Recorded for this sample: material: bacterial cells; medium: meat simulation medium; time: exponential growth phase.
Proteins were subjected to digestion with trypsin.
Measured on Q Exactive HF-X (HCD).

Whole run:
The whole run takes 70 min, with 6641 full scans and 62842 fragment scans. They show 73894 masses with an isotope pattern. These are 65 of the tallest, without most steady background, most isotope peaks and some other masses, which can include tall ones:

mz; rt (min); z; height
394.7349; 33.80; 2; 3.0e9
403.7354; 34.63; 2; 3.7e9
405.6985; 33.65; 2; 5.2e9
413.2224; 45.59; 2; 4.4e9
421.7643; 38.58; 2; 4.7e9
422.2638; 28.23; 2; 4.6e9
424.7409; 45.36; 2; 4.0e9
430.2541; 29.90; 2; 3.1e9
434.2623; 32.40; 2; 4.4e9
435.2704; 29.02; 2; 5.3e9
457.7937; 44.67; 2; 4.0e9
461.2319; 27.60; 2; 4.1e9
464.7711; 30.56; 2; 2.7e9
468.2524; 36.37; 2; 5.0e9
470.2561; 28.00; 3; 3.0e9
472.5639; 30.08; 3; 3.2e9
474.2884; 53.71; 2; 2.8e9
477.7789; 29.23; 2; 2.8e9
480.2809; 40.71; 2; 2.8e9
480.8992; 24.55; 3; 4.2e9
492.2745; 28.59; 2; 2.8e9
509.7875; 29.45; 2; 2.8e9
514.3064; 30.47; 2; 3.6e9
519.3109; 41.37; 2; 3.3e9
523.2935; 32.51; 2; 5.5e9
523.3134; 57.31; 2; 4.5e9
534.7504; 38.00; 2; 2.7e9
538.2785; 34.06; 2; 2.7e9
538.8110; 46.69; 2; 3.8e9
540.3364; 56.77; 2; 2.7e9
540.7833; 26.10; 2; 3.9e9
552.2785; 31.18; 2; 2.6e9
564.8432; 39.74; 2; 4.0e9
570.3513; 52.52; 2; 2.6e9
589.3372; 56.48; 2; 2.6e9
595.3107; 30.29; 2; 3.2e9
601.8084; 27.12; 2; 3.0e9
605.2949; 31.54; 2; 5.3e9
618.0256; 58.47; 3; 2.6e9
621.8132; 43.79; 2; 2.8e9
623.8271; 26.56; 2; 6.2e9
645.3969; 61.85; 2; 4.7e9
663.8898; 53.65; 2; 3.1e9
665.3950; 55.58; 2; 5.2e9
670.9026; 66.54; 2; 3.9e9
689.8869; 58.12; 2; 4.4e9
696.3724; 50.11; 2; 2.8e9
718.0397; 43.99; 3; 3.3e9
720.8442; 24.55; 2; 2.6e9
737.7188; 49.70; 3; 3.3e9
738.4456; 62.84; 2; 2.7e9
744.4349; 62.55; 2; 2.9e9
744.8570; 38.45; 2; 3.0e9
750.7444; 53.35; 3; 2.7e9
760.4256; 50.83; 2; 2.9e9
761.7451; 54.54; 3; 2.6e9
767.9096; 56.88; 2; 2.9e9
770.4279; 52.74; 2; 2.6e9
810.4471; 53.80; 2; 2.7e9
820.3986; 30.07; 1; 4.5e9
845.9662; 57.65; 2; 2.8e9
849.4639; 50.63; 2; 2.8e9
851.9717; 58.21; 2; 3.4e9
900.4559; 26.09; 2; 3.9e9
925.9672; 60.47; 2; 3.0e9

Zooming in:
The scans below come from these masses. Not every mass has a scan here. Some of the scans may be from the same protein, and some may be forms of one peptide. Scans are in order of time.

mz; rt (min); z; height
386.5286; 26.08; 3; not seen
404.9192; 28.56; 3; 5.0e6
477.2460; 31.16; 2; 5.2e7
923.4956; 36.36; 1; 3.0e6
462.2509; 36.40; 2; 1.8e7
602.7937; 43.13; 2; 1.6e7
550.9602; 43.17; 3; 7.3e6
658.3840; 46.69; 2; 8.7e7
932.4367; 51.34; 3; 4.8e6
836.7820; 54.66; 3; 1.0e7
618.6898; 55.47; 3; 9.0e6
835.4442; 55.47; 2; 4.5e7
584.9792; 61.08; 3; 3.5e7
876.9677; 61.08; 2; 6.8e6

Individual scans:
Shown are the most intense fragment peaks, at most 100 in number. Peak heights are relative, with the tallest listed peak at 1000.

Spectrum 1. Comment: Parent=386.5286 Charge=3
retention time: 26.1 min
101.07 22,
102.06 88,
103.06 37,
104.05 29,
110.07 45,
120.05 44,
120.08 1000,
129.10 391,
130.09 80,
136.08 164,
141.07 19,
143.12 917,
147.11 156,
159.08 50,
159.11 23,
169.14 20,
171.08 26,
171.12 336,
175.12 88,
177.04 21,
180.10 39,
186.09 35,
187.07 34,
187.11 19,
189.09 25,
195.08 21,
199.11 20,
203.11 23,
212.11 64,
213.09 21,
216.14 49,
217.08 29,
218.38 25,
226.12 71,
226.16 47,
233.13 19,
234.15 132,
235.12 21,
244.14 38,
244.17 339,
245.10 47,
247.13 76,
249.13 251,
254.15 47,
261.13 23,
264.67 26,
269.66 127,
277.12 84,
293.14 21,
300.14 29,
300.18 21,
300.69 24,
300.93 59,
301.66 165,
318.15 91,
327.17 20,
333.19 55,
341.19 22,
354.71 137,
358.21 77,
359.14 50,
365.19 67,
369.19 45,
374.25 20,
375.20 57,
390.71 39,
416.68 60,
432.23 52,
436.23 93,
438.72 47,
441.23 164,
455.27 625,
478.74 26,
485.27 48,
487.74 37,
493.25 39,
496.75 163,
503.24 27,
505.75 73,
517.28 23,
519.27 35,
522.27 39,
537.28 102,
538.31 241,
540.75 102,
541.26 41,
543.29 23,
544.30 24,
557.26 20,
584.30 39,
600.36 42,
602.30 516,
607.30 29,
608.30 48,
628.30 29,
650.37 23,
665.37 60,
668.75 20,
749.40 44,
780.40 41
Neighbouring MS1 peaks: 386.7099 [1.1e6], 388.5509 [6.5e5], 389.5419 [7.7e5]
Sequence: FETDKTAMSK
Chance of being right: 0.99
Source protein: Aldo/keto reductase (RAK27_17300, A0AAW9K0N8)
What each peak is:
- imm(E), 102.06
- imm(M), 104.05
- imm(F), 120.08
- y1-H2O+, 129.10
- y1-NH3+, 130.09
- y1+, 147.11
- y2-H2O+, 216.14
- y2+, 234.15
- a2+, 249.13
- b2+, 277.12
- y6++, 333.19
- y3+, 365.19
- y7++, 390.71
- y8-H2O++, 432.23
- y4+, 436.23
- y8++, 441.23
- y9-H2O++, 496.75
- y9++, 505.75
- y5-H2O+, 519.27
- y5+, 537.28
- y6+, 665.37
- y7+, 780.40
Likely co-fragmented peptide: GLM(+15.99)PNPK (2+), giving b2+ 171.12, y2+ 244.17, b3+ 318.15, y3+ 358.21, y4+ 455.27, y5+ 602.30

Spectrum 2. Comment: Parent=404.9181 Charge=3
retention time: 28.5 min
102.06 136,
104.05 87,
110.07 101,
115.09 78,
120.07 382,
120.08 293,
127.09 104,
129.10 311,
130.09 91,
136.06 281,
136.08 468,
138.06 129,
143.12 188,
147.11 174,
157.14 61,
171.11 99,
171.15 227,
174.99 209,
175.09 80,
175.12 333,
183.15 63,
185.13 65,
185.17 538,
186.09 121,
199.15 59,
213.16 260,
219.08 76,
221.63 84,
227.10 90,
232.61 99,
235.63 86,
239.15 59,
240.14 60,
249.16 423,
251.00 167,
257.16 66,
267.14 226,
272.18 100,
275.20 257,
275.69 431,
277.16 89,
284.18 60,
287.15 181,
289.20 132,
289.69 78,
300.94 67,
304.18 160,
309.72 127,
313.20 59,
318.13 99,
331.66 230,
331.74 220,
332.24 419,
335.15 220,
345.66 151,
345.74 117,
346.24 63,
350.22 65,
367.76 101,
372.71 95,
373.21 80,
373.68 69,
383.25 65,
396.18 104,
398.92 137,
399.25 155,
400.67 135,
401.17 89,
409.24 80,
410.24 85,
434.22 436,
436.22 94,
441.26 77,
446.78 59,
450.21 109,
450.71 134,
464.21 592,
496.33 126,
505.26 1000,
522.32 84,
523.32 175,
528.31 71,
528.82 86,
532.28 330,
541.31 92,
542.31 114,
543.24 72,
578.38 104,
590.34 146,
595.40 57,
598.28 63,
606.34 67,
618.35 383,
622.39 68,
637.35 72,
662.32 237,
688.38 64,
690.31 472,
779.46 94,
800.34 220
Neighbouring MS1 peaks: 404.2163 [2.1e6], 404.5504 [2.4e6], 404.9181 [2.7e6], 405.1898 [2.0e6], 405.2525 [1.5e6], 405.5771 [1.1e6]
Sequence: QKKPILAVC(+57.02)R
Chance of being right: 0.99
Source protein: Gamma-glutamyl-gamma-aminobutyrate hydrolase family protein (RAK27_00410, A0AAW9JNQ5)
What each peak is:
- b2-H2O++, 120.08
- y1+, 175.12
- b2-H2O+, 239.15
- b2-NH3+, 240.14
- b2+, 257.16
- b5-H2O++, 289.20
- b5-NH3++, 289.69
- y2-NH3+, 318.13
- y2+, 335.15
- b6-H2O++, 345.74
- b6-NH3++, 346.24
- parent-H2O+++, 398.92
- parent-NH3+++, 399.25
- y3+, 434.22
- y4+, 505.26
- b5+, 595.40
- y5+, 618.35

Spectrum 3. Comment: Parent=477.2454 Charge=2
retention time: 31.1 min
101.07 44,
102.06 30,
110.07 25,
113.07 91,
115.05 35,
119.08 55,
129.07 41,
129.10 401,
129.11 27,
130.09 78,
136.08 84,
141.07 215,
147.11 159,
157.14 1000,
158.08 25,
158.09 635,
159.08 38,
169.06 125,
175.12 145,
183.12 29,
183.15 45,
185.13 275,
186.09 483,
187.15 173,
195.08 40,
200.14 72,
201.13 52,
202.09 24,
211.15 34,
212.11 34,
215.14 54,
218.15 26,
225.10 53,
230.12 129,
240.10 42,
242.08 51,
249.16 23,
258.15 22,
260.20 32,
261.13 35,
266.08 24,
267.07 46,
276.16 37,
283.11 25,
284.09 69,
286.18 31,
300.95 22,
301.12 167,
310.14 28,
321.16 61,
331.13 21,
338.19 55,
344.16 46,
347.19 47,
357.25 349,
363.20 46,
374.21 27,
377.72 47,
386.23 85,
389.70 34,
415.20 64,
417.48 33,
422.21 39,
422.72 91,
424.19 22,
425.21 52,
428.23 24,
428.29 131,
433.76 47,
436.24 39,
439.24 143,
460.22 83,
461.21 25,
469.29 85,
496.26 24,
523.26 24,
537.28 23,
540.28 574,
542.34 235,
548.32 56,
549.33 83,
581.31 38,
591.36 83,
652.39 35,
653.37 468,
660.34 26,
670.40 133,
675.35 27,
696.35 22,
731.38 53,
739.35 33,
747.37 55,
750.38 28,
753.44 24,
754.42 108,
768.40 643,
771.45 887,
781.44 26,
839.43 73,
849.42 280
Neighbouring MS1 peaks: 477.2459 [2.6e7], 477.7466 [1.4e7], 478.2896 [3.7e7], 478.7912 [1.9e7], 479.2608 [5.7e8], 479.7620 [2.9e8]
Sequence: NADITTYR
Chance of being right: 0.99
Source protein: Mini-ribonuclease 3 (mrnC, A0AAW9JSM2)
What each peak is:
- imm(R), 129.11
- imm(Y), 136.08
- a2+, 158.09
- b2-NH3+, 169.06
- y1+, 175.12
- b2+, 186.09
- b3-H2O+, 283.11
- b3-NH3+, 284.09
- b3+, 301.12
- y2-NH3+, 321.16
- y2+, 338.19
- y3-NH3+, 422.21
- y3+, 439.24
- y4-NH3+, 523.26
- y4+, 540.28
- y5+, 653.37
- y6-H2O+, 750.38
- y6+, 768.40
- y7+, 839.43

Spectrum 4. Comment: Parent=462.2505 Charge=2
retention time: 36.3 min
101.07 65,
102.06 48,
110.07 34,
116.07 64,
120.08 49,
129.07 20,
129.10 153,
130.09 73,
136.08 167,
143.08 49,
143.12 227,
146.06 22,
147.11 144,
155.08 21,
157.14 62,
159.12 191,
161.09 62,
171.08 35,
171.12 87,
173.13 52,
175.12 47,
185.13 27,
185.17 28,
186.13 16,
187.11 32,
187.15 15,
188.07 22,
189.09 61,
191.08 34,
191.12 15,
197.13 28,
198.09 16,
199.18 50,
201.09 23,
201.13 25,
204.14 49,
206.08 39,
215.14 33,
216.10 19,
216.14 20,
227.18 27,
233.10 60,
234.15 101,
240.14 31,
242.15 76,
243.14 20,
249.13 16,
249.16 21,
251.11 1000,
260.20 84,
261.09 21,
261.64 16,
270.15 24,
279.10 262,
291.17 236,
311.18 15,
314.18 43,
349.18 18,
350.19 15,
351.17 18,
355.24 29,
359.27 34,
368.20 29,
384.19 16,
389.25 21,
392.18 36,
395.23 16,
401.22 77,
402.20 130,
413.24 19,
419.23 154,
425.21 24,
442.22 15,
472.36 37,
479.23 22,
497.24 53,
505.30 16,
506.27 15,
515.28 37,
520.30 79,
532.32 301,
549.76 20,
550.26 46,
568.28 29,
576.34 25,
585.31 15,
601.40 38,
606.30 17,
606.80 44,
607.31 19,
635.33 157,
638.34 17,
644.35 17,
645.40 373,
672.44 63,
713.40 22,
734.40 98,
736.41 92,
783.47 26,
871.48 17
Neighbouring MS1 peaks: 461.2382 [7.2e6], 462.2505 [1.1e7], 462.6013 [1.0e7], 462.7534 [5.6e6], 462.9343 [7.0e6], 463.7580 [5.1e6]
Sequence: DYLIQSGK
Chance of being right: 0.99
Source protein: Mini-ribonuclease 3 (mrnC, A0AAW9JSM2)
What each peak is:
- imm(Q), 101.07
- y1-H2O+, 129.10
- y1-NH3+, 130.09
- imm(Y), 136.08
- y1+, 147.11
- y2-H2O+, 186.13
- y2-NH3+, 187.11
- internal QS-H2O, 198.09
- internal LI-CO, 199.18
- y2+, 204.14
- internal QS, 216.10
- internal LI, 227.18
- a2+, 251.11
- b2-H2O+, 261.09
- b2+, 279.10
- y3+, 291.17
- y4-H2O+, 401.22
- y4-NH3+, 402.20
- y4+, 419.23
- y5+, 532.32
- y6+, 645.40
Likely co-fragmented peptide: GIALGTSAHAIGTSK (3+), giving b2+ 171.12, y2+ 234.15, b3+ 242.15, b4+ 355.24, y5+ 505.30, y6+ 576.34, y7+ 713.40, y9+ 871.48

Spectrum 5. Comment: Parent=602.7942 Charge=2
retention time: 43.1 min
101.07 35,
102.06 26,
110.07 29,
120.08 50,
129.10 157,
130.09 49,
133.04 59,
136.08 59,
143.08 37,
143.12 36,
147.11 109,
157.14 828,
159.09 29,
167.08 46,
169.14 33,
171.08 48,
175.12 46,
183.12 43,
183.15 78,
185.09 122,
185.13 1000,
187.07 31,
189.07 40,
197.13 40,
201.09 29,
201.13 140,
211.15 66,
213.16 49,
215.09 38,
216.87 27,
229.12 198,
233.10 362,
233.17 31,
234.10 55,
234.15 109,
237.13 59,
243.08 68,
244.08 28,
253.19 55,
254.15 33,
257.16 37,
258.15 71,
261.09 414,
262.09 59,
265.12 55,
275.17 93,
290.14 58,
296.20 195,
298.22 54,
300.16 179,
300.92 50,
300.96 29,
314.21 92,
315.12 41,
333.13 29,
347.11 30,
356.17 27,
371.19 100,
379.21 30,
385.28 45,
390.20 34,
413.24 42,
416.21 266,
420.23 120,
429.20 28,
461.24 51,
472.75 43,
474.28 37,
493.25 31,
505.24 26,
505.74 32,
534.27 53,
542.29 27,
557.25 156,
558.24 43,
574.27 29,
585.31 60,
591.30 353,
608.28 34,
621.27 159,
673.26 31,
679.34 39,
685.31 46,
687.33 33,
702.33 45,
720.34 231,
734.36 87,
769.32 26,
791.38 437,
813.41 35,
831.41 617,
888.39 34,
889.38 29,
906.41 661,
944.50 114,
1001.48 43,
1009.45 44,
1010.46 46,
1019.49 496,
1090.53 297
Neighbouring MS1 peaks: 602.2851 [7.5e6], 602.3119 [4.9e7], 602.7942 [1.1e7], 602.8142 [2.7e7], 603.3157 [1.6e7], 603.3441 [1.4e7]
Sequence: EMLPLC(+57.02)ADQK
Chance of being right: 0.99
Source protein: Aldo/keto reductase (RAK27_17300, A0AAW9K0N8)
What each peak is:
- imm(Q), 101.07
- a1+, 102.06
- y1-H2O+, 129.10
- y1-NH3+, 130.09
- imm(C(cam)), 133.04
- y1+, 147.11
- a2+, 233.10
- b2-H2O+, 243.08
- y2-H2O+, 257.16
- y2-NH3+, 258.15
- b2+, 261.09
- y2+, 275.17
- internal C(+57.02)AD, 347.11
- b3-H2O+, 356.17
- y3+, 390.20
- y7++, 416.21
- y4+, 461.24
- y8++, 472.75
- internal PLC(+57.02)AD, 557.25
- y5+, 621.27
- internal PLC(+57.02)ADQ, 685.31
- y6+, 734.36
- y7-H2O+, 813.41
- y7+, 831.41
- y8+, 944.50
Likely co-fragmented peptide: IALDAEGNWSK (2+), giving b2+ 185.13, y2+ 234.15, b3+ 298.22, b4+ 413.24, y3+ 420.23, y4+ 534.27, y5+ 591.30, y6+ 720.34, y7+ 791.38, y8+ 906.41, y9+ 1019.49, y10+ 1090.53

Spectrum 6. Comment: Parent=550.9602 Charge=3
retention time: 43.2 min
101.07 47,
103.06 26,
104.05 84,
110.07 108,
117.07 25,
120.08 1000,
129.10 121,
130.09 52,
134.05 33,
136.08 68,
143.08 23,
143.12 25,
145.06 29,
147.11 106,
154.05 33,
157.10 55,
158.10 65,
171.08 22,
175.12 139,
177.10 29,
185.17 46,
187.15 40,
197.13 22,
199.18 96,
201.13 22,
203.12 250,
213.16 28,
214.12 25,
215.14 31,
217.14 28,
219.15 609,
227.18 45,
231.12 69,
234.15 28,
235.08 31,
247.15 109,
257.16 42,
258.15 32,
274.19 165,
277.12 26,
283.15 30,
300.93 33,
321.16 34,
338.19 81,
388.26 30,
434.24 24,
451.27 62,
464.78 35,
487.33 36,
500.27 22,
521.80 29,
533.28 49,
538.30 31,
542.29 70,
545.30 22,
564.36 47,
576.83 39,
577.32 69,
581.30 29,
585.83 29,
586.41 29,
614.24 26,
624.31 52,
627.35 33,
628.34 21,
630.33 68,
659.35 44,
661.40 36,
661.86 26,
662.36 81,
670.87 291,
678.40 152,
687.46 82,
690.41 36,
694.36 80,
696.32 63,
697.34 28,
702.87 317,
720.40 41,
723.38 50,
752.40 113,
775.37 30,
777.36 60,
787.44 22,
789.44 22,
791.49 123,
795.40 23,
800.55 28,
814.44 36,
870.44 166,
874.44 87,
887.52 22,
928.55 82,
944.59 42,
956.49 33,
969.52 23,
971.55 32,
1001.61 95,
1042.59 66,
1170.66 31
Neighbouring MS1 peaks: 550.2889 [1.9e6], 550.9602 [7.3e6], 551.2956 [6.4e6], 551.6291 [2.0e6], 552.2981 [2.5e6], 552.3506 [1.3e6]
Sequence: FVSM(+15.99)QNHLNLLYR
Chance of being right: 0.99
Source protein: Aldo/keto reductase (RAK27_17300, A0AAW9K0N8)
What each peak is:
- imm(Q), 101.07
- imm(M), 104.05
- imm(H), 110.07
- imm(F), 120.08
- imm(Y), 136.08
- y1+, 175.12
- internal LL-CO, 199.18
- a2+, 219.15
- internal LL, 227.18
- internal SM(+15.99), 235.08
- b2+, 247.15
- y2-NH3+, 321.16
- y2+, 338.19
- y3+, 451.27
- y7++, 464.78
- y8++, 521.80
- y4+, 564.36
- y9-NH3++, 577.32
- y9++, 585.83
- y10-CH4SO++, 627.35
- y10++, 659.35
- y11-CH4SO++, 670.87
- y5+, 678.40
- y11-NH3++, 694.36
- y11++, 702.87
- y12-CH4SO++, 720.40
- y12++, 752.40
- y6+, 791.49
- y7+, 928.55
- y8+, 1042.59
- y9+, 1170.66

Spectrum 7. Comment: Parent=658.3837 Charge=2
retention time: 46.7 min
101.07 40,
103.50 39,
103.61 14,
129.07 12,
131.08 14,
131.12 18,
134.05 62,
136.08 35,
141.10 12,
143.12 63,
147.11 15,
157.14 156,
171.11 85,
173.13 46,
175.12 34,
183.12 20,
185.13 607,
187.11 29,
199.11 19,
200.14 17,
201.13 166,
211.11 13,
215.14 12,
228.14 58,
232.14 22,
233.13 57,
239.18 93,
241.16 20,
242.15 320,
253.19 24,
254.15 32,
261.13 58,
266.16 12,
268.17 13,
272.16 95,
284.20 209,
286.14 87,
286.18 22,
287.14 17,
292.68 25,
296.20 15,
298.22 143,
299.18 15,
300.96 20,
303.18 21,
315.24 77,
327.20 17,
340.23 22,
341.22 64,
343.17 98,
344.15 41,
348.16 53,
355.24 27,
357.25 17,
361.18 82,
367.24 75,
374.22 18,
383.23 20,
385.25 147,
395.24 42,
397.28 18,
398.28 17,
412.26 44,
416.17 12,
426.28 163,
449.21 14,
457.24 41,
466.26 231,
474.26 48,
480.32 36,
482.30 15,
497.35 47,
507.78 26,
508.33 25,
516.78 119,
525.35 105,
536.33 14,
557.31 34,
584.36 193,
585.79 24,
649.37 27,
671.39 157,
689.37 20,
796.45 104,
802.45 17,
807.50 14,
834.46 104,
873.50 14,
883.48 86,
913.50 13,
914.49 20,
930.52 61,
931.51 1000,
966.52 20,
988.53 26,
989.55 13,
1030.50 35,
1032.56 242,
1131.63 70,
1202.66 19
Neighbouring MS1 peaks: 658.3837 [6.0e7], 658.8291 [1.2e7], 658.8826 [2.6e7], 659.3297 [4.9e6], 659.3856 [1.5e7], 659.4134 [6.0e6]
Sequence: IAVTPYSPLAAGR
Chance of being right: 0.99
Source protein: Aldo/keto reductase (RAK27_17300, A0AAW9K0N8)
What each peak is:
- internal AG-CO, 101.07
- internal AG, 129.07
- imm(Y), 136.08
- a2+, 157.14
- internal VT-CO, 173.13
- y1+, 175.12
- internal VT-H2O, 183.12
- b2+, 185.13
- internal TP, 199.11
- internal VT, 201.13
- y2+, 232.14
- internal AVT-H2O, 254.15
- internal PY, 261.13
- internal AVT, 272.16
- b3+, 284.20
- y6++, 292.68
- y3+, 303.18
- y7-H2O++, 327.20
- internal PYS, 348.16
- a4+, 357.25
- b4-H2O+, 367.24
- y4+, 374.22
- b4+, 385.25
- internal TPYS, 449.21
- y9++, 466.26
- b5+, 482.30
- y10-H2O++, 507.78
- y10++, 516.78
- y11-H2O++, 557.31
- y6+, 584.36
- parent-H2O++, 649.37
- y7+, 671.39
- y8+, 834.46
- y9-H2O+, 913.50
- y9-NH3+, 914.49
- y9+, 931.51
- y10+, 1032.56
- y11+, 1131.63
- y12+, 1202.66
Likely co-fragmented peptide: GLDVGAIEYIHK (2+), giving y1+ 147.11, b2+ 171.11, b3+ 286.14, y5+ 689.37, y6+ 802.45, y7+ 873.50, y8+ 930.52

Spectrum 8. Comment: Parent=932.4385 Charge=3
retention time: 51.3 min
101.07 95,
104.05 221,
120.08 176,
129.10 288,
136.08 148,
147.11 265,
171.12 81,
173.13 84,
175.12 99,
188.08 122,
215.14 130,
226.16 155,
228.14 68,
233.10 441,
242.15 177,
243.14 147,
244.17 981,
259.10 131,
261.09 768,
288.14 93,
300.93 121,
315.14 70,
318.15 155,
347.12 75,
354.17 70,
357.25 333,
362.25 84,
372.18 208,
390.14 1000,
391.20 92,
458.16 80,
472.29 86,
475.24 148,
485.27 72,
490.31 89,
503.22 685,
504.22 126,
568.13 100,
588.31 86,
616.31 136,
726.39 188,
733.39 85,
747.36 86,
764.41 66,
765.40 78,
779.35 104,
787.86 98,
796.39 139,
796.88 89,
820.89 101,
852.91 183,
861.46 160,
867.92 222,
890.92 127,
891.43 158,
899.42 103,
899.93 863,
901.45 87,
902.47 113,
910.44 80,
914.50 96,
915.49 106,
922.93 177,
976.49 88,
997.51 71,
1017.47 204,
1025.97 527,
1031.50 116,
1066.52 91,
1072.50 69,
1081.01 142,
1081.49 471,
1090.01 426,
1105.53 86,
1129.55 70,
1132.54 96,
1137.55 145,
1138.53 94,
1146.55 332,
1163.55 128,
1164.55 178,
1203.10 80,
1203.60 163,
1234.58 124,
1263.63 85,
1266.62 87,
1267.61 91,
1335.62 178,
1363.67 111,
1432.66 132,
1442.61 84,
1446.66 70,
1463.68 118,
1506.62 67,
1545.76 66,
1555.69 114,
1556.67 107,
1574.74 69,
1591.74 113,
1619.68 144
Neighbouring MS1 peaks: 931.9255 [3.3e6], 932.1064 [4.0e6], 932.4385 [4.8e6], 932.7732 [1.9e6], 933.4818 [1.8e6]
Sequence: MEELIQWC(+57.02)IQQTEEDQNEQSKK via the M+1 peak
Chance of being right: 0.99
Source protein: Mini-ribonuclease 3 (mrnC, A0AAW9JSM2)
What each peak is:
- imm(Q), 101.07
- imm(M), 104.05
- y1-H2O+, 129.10
- y1+, 147.11
- a2+, 233.10
- b2+, 261.09
- internal EEL-H2O, 354.17
- y3+, 362.25
- internal EEL, 372.18
- b3+, 390.14
- y4-H2O+, 472.29
- internal EELI, 485.27
- y4+, 490.31
- b4+, 503.22
- a5+, 588.31
- b5+, 616.31
- y6+, 733.39
- y13-NH3++, 787.86
- y14++, 852.91
- y7+, 861.46
- y8+, 976.49
- y16++, 1025.97
- y17-H2O++, 1081.01
- y17-NH3++, 1081.49
- y17++, 1090.01
- y9+, 1105.53
- y18-H2O++, 1137.55
- y18++, 1146.55
- y19++, 1203.10
- y19++ isotope, 1203.60
- y10+, 1234.58
- y20++, 1267.61
- y11+, 1335.62
- y12-NH3+, 1446.66
- y12+, 1463.68
- y13+, 1591.74

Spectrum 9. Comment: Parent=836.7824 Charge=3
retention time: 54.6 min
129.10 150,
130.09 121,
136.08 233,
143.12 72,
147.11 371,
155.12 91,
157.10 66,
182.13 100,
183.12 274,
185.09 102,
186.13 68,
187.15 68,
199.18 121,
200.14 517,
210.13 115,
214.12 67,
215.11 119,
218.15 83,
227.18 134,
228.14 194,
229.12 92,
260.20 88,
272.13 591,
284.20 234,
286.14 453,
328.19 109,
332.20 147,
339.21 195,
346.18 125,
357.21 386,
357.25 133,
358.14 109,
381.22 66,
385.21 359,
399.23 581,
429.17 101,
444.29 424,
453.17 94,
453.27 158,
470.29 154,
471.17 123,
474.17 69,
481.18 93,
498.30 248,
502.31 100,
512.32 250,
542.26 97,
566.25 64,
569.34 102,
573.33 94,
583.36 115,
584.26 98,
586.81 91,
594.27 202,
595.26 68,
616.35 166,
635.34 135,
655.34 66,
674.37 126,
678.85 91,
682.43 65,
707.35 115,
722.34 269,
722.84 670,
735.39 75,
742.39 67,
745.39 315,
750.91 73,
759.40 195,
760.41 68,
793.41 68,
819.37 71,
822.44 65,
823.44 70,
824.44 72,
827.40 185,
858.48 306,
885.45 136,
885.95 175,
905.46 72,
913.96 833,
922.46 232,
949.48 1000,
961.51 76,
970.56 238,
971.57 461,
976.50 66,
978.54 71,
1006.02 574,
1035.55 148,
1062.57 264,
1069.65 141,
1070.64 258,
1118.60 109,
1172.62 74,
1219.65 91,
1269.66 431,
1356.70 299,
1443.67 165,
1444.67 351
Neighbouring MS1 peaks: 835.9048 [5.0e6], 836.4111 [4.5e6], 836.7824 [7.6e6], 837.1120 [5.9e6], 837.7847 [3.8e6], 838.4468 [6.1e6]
Sequence: VDGLLLAGGQDISPHLYGEEPSIK
Chance of being right: 0.99
Source protein: Gamma-glutamyl-gamma-aminobutyrate hydrolase family protein (RAK27_00410, A0AAW9JNQ5)
What each peak is:
- y1-H2O+, 129.10
- y1-NH3+, 130.09
- imm(Y), 136.08
- y1+, 147.11
- b2+, 215.11
- y2+, 260.20
- b3+, 272.13
- internal GLL, 284.20
- internal DGL, 286.14
- internal GGQD, 358.14
- b4+, 385.21
- internal DGLL, 399.23
- y4+, 444.29
- b5+, 498.30
- y5+, 573.33
- y10++, 586.81
- y11++, 635.34
- y12++, 678.85
- b7+, 682.43
- y13++, 735.39
- y7+, 759.40
- y16++, 885.45
- y16++ isotope, 885.95
- y17++, 913.96
- y8+, 922.46
- y18++, 949.48
- y19++, 1006.02
- y9+, 1035.55
- y20++, 1062.57
- y10+, 1172.62
- y11+, 1269.66
- y12+, 1356.70

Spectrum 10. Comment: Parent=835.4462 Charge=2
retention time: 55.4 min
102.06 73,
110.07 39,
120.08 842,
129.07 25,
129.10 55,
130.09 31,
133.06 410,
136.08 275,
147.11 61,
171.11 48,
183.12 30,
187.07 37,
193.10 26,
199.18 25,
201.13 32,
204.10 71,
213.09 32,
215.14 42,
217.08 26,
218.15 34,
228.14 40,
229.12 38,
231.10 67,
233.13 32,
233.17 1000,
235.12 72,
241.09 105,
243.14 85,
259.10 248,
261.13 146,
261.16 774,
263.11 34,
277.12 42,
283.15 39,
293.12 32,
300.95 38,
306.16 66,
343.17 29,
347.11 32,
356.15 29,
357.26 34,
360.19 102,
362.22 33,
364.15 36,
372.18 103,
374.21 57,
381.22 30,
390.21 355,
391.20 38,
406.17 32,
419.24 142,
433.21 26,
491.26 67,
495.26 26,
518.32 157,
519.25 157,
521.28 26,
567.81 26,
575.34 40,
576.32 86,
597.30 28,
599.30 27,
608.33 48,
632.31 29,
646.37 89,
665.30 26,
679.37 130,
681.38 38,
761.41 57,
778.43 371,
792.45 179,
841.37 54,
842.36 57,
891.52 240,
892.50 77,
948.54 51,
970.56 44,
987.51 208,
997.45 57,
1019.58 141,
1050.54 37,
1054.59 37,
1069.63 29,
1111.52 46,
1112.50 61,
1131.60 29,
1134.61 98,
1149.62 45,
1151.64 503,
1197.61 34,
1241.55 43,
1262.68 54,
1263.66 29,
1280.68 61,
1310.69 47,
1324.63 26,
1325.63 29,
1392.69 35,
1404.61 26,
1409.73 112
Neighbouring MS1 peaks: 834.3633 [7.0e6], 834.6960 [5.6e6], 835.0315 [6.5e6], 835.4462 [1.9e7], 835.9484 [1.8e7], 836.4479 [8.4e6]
Sequence: FLEEPYLPHAIVGAN
Chance of being right: 0.99
Source protein: Aldo/keto reductase (RAK27_17300, A0AAW9K0N8)
What each peak is:
- imm(E), 102.06
- imm(H), 110.07
- imm(F), 120.08
- internal GA, 129.07
- y1+, 133.06
- imm(Y), 136.08
- y2-NH3+, 187.07
- y2+, 204.10
- internal LE-CO, 215.14
- internal VGA, 228.14
- internal EE-CO, 231.10
- a2+, 233.17
- internal PH, 235.12
- internal EE-H2O, 241.09
- internal LE, 243.14
- internal EE, 259.10
- y3+, 261.13
- b2+, 261.16
- internal PHA, 306.16
- y4-NH3+, 343.17
- internal EEP, 356.15
- y4+, 360.19
- a3+, 362.22
- internal LEE, 372.18
- internal PYL, 374.21
- b3+, 390.21
- internal LPHA, 419.24
- a4+, 491.26
- internal PHAIV, 518.32
- b4+, 519.25
- y11-NH3++, 567.81
- internal PHAIVG, 575.34
- y11++, 576.32
- b10++, 599.30
- internal PYLPH, 608.33
- internal PYLPHA, 679.37
- y7+, 681.38
- y8-NH3+, 761.41
- y8+, 778.43
- y9+, 891.52
- y10+, 1054.59
- y11-NH3+, 1134.61
- y11+, 1151.64
- b10+, 1197.61
- y12-H2O+, 1262.68
- y12-NH3+, 1263.66
- y12+, 1280.68
- b11+, 1310.69
- y13-NH3+, 1392.69
- y13+, 1409.73

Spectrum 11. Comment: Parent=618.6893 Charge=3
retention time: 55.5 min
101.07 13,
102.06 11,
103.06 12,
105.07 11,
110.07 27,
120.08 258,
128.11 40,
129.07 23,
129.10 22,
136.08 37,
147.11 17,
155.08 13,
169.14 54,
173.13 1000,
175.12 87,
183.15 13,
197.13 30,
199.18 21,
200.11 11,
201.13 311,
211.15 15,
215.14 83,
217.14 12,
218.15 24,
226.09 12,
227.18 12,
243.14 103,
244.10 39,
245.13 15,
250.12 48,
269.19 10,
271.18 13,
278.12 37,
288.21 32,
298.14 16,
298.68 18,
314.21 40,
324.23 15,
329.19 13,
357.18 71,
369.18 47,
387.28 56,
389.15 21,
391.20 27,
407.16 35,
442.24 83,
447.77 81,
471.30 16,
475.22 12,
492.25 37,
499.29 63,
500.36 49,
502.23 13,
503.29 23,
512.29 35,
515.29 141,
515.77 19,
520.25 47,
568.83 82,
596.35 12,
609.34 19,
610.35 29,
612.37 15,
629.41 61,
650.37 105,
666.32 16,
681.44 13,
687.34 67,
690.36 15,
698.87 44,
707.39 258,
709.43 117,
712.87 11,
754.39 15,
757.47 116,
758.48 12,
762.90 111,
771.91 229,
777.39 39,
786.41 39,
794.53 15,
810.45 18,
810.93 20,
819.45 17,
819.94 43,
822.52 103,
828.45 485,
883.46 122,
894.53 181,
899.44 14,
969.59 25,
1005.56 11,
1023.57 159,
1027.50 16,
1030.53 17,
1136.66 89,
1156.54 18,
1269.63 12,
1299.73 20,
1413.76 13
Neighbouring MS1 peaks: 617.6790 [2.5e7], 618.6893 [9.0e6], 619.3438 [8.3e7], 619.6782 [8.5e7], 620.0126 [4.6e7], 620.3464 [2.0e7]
Sequence: KAEGIPIIFPVGDPAEAK via the M+2 peak
Chance of being right: 0.99
Source protein: Gamma-glutamyl-gamma-aminobutyrate hydrolase family protein (RAK27_00410, A0AAW9JNQ5)
What each peak is:
- imm(E), 102.06
- imm(F), 120.08
- y1-H2O+, 129.10
- y1+, 147.11
- y2-NH3+, 201.13
- y2+, 218.15
- internal PAE, 298.14
- b6++, 298.68
- internal IPI, 324.23
- b3+, 329.19
- b4-NH3+, 369.18
- y9++, 442.24
- a5+, 471.30
- b5+, 499.29
- y5+, 515.29
- y10++, 515.77
- b6+, 596.35
- a7+, 681.44
- y7+, 687.34
- b7+, 709.43
- y8+, 786.41
- a8+, 794.53
- b8+, 822.52
- y9+, 883.46
- b9+, 969.59
- y10+, 1030.53

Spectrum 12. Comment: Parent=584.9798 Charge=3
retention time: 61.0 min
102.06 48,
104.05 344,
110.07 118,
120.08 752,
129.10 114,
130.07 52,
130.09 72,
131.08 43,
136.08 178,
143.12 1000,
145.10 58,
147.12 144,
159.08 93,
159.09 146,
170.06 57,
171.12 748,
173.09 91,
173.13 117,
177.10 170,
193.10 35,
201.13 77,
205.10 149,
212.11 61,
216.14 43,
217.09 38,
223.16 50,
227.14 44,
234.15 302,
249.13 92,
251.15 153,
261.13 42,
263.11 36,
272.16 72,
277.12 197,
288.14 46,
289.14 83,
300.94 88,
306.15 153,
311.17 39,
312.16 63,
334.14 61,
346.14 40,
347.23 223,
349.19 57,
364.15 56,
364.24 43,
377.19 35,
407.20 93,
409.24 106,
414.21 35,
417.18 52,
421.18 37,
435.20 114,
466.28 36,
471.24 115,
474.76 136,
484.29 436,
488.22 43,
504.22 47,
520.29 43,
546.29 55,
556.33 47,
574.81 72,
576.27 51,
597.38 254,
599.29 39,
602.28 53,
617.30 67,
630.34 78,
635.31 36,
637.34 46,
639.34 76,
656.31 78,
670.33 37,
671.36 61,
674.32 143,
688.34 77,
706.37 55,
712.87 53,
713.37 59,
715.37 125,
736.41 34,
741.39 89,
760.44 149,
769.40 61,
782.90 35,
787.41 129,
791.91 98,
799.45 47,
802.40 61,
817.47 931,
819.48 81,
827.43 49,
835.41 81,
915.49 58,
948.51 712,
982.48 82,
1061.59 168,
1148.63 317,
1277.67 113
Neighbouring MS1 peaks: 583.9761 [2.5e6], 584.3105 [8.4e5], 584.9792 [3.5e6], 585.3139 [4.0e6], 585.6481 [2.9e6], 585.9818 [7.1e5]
Sequence: VATGFESLMGYLHLSK
Chance of being right: 0.99
Source protein: Mini-ribonuclease 3 (mrnC, A0AAW9JSM2)
What each peak is:
- imm(E), 102.06
- imm(M), 104.05
- imm(H), 110.07
- imm(F), 120.08
- y1-H2O+, 129.10
- y1-NH3+, 130.09
- internal TG-CO, 131.08
- imm(Y), 136.08
- a2+, 143.12
- internal AT-CO, 145.10
- y1+, 147.12
- internal TG, 159.08
- b2+, 171.12
- internal AT, 173.09
- internal SL-CO, 173.13
- internal GF-CO, 177.10
- internal SL, 201.13
- internal GF, 205.10
- y2-H2O+, 216.14
- internal ES, 217.09
- internal LH-CO, 223.16
- y2+, 234.15
- internal FE-CO, 249.13
- internal LH, 251.15
- b3+, 272.16
- internal FE, 277.12
- internal TGF-H2O, 288.14
- internal TGF, 306.15
- b4-H2O+, 311.17
- internal GFE, 334.14
- internal FES-H2O, 346.14
- y3+, 347.23
- internal FES, 364.15
- internal LHL, 364.24
- internal ATGF, 377.19
- y7++, 409.24
- internal GFES, 421.18
- internal TGFE, 435.20
- y4-H2O+, 466.28
- internal GYLH, 471.24
- y8++, 474.76
- y4+, 484.29
- y10++, 574.81
- y5+, 597.38
- y11-H2O++, 630.34
- y11++, 639.34
- b7-H2O+, 674.32
- y12++, 712.87
- y12++ isotope, 713.37
- y13++, 741.39
- y6+, 760.44
- y14-H2O++, 782.90
- b8-H2O+, 787.41
- y14++, 791.91
- y7-H2O+, 799.45
- y7+, 817.47
- y15++, 827.43
- y8+, 948.51
- y9+, 1061.59
- y10+, 1148.63
- y11+, 1277.67

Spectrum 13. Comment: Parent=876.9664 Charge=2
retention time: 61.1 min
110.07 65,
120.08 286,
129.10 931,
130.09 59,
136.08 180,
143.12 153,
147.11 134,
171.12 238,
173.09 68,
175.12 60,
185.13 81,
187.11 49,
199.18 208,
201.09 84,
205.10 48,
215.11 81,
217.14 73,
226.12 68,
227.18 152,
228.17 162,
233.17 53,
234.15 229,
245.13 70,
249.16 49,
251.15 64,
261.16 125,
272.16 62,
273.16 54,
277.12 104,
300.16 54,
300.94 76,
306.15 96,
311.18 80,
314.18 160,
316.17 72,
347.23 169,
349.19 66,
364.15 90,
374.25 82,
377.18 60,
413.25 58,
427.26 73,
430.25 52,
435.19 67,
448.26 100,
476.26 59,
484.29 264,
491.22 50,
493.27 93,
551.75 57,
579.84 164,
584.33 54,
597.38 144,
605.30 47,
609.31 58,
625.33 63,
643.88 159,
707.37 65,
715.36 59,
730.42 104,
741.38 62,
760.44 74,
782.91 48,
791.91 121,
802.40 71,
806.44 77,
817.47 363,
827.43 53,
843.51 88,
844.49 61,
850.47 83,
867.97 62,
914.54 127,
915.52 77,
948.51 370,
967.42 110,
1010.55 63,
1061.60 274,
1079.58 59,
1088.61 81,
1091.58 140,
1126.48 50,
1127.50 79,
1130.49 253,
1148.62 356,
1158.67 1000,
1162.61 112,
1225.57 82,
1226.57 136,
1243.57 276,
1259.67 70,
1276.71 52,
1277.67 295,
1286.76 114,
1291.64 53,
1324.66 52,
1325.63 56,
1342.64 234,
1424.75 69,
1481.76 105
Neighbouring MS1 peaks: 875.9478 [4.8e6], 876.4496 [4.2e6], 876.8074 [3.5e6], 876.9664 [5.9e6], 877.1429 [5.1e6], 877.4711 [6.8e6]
Same neutral mass as scan 12, in a different charge state and at about the same time. The peaks in common include scan 12's y7+, y8+, y9+, y10+, y11+, y13++, y14++ and y15++.
Sequence: VATGFESLMGYLHLSK
Chance of being right: 0.99
Source protein: Mini-ribonuclease 3 (mrnC, A0AAW9JSM2)
What each peak is:
- imm(H), 110.07
- imm(F), 120.08
- y1-H2O+, 129.10
- y1-NH3+, 130.09
- imm(Y), 136.08
- a2+, 143.12
- y1+, 147.11
- b2+, 171.12
- y2+, 234.15
- b3+, 272.16
- internal TGF, 306.15
- b4-H2O+, 311.18
- y3+, 347.23
- internal FES, 364.15
- internal ATGF, 377.18
- internal TGFE, 435.19
- a5+, 448.26
- b5+, 476.26
- y4+, 484.29
- y5+, 597.38
- b6+, 605.30
- y13++, 741.38
- y6+, 760.44
- y14-H2O++, 782.91
- y14++, 791.91
- y7+, 817.47
- y15++, 827.43
- parent-H2O++, 867.97
- y8+, 948.51
- y9+, 1061.60
- y10+, 1148.62
- y11-H2O+, 1259.67
- y11+, 1277.67
- y12+, 1424.75
- y13+, 1481.76
Likely co-fragmented peptide: VSGLDHGADDYIVKPFAIEELLAR (3+), giving y1+ 175.12, b2+ 187.11, b6+ 609.31, y6+ 730.42, y8+ 914.54, b10+ 967.42, b11+ 1130.49, y10+ 1158.67, b12+ 1243.57, y11+ 1286.76, b13+ 1342.64

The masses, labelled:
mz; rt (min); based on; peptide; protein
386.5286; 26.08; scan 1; FETDKTAMSK; Aldo/keto reductase (A0AAW9K0N8)
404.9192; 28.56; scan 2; QKKPILAVC(+57.02)R; Gamma-glutamyl-gamma-aminobutyrate hydrolase family protein (A0AAW9JNQ5)
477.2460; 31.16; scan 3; NADITTYR; mrnC
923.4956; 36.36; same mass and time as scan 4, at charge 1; DYLIQSGK; mrnC
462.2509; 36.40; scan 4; DYLIQSGK; mrnC
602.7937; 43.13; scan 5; EMLPLC(+57.02)ADQK; Aldo/keto reductase (A0AAW9K0N8)
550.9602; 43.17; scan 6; FVSM(+15.99)QNHLNLLYR; Aldo/keto reductase (A0AAW9K0N8)
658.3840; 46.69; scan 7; IAVTPYSPLAAGR; Aldo/keto reductase (A0AAW9K0N8)
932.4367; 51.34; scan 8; MEELIQWC(+57.02)IQQTEEDQNEQSKK via the M+1 peak; mrnC
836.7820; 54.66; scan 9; VDGLLLAGGQDISPHLYGEEPSIK; Gamma-glutamyl-gamma-aminobutyrate hydrolase family protein (A0AAW9JNQ5)
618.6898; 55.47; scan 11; KAEGIPIIFPVGDPAEAK via the M+2 peak; Gamma-glutamyl-gamma-aminobutyrate hydrolase family protein (A0AAW9JNQ5)
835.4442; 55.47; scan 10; FLEEPYLPHAIVGAN; Aldo/keto reductase (A0AAW9K0N8)
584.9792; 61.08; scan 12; VATGFESLMGYLHLSK; mrnC
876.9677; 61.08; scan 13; VATGFESLMGYLHLSK; mrnC

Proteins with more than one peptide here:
- Scans 1, 5, 6, 7 and 10: 5 peptides of Aldo/keto reductase (RAK27_17300, A0AAW9K0N8). These scans cover residues 181-193, 198-220, 232-241 and 312-326 of its 326 residues.
- Scans 2, 9 and 11: 3 peptides of Gamma-glutamyl-gamma-aminobutyrate hydrolase family protein (RAK27_00410, A0AAW9JNQ5). These scans cover residues 37-54, 60-83 and 105-114 of its 241 residues.
- Scans 3, 4, 8, 12 and 13: 4 peptides of Mini-ribonuclease 3 (mrnC, A0AAW9JSM2). These scans cover residues 29-36, 91-114 and 119-140 of its 140 residues.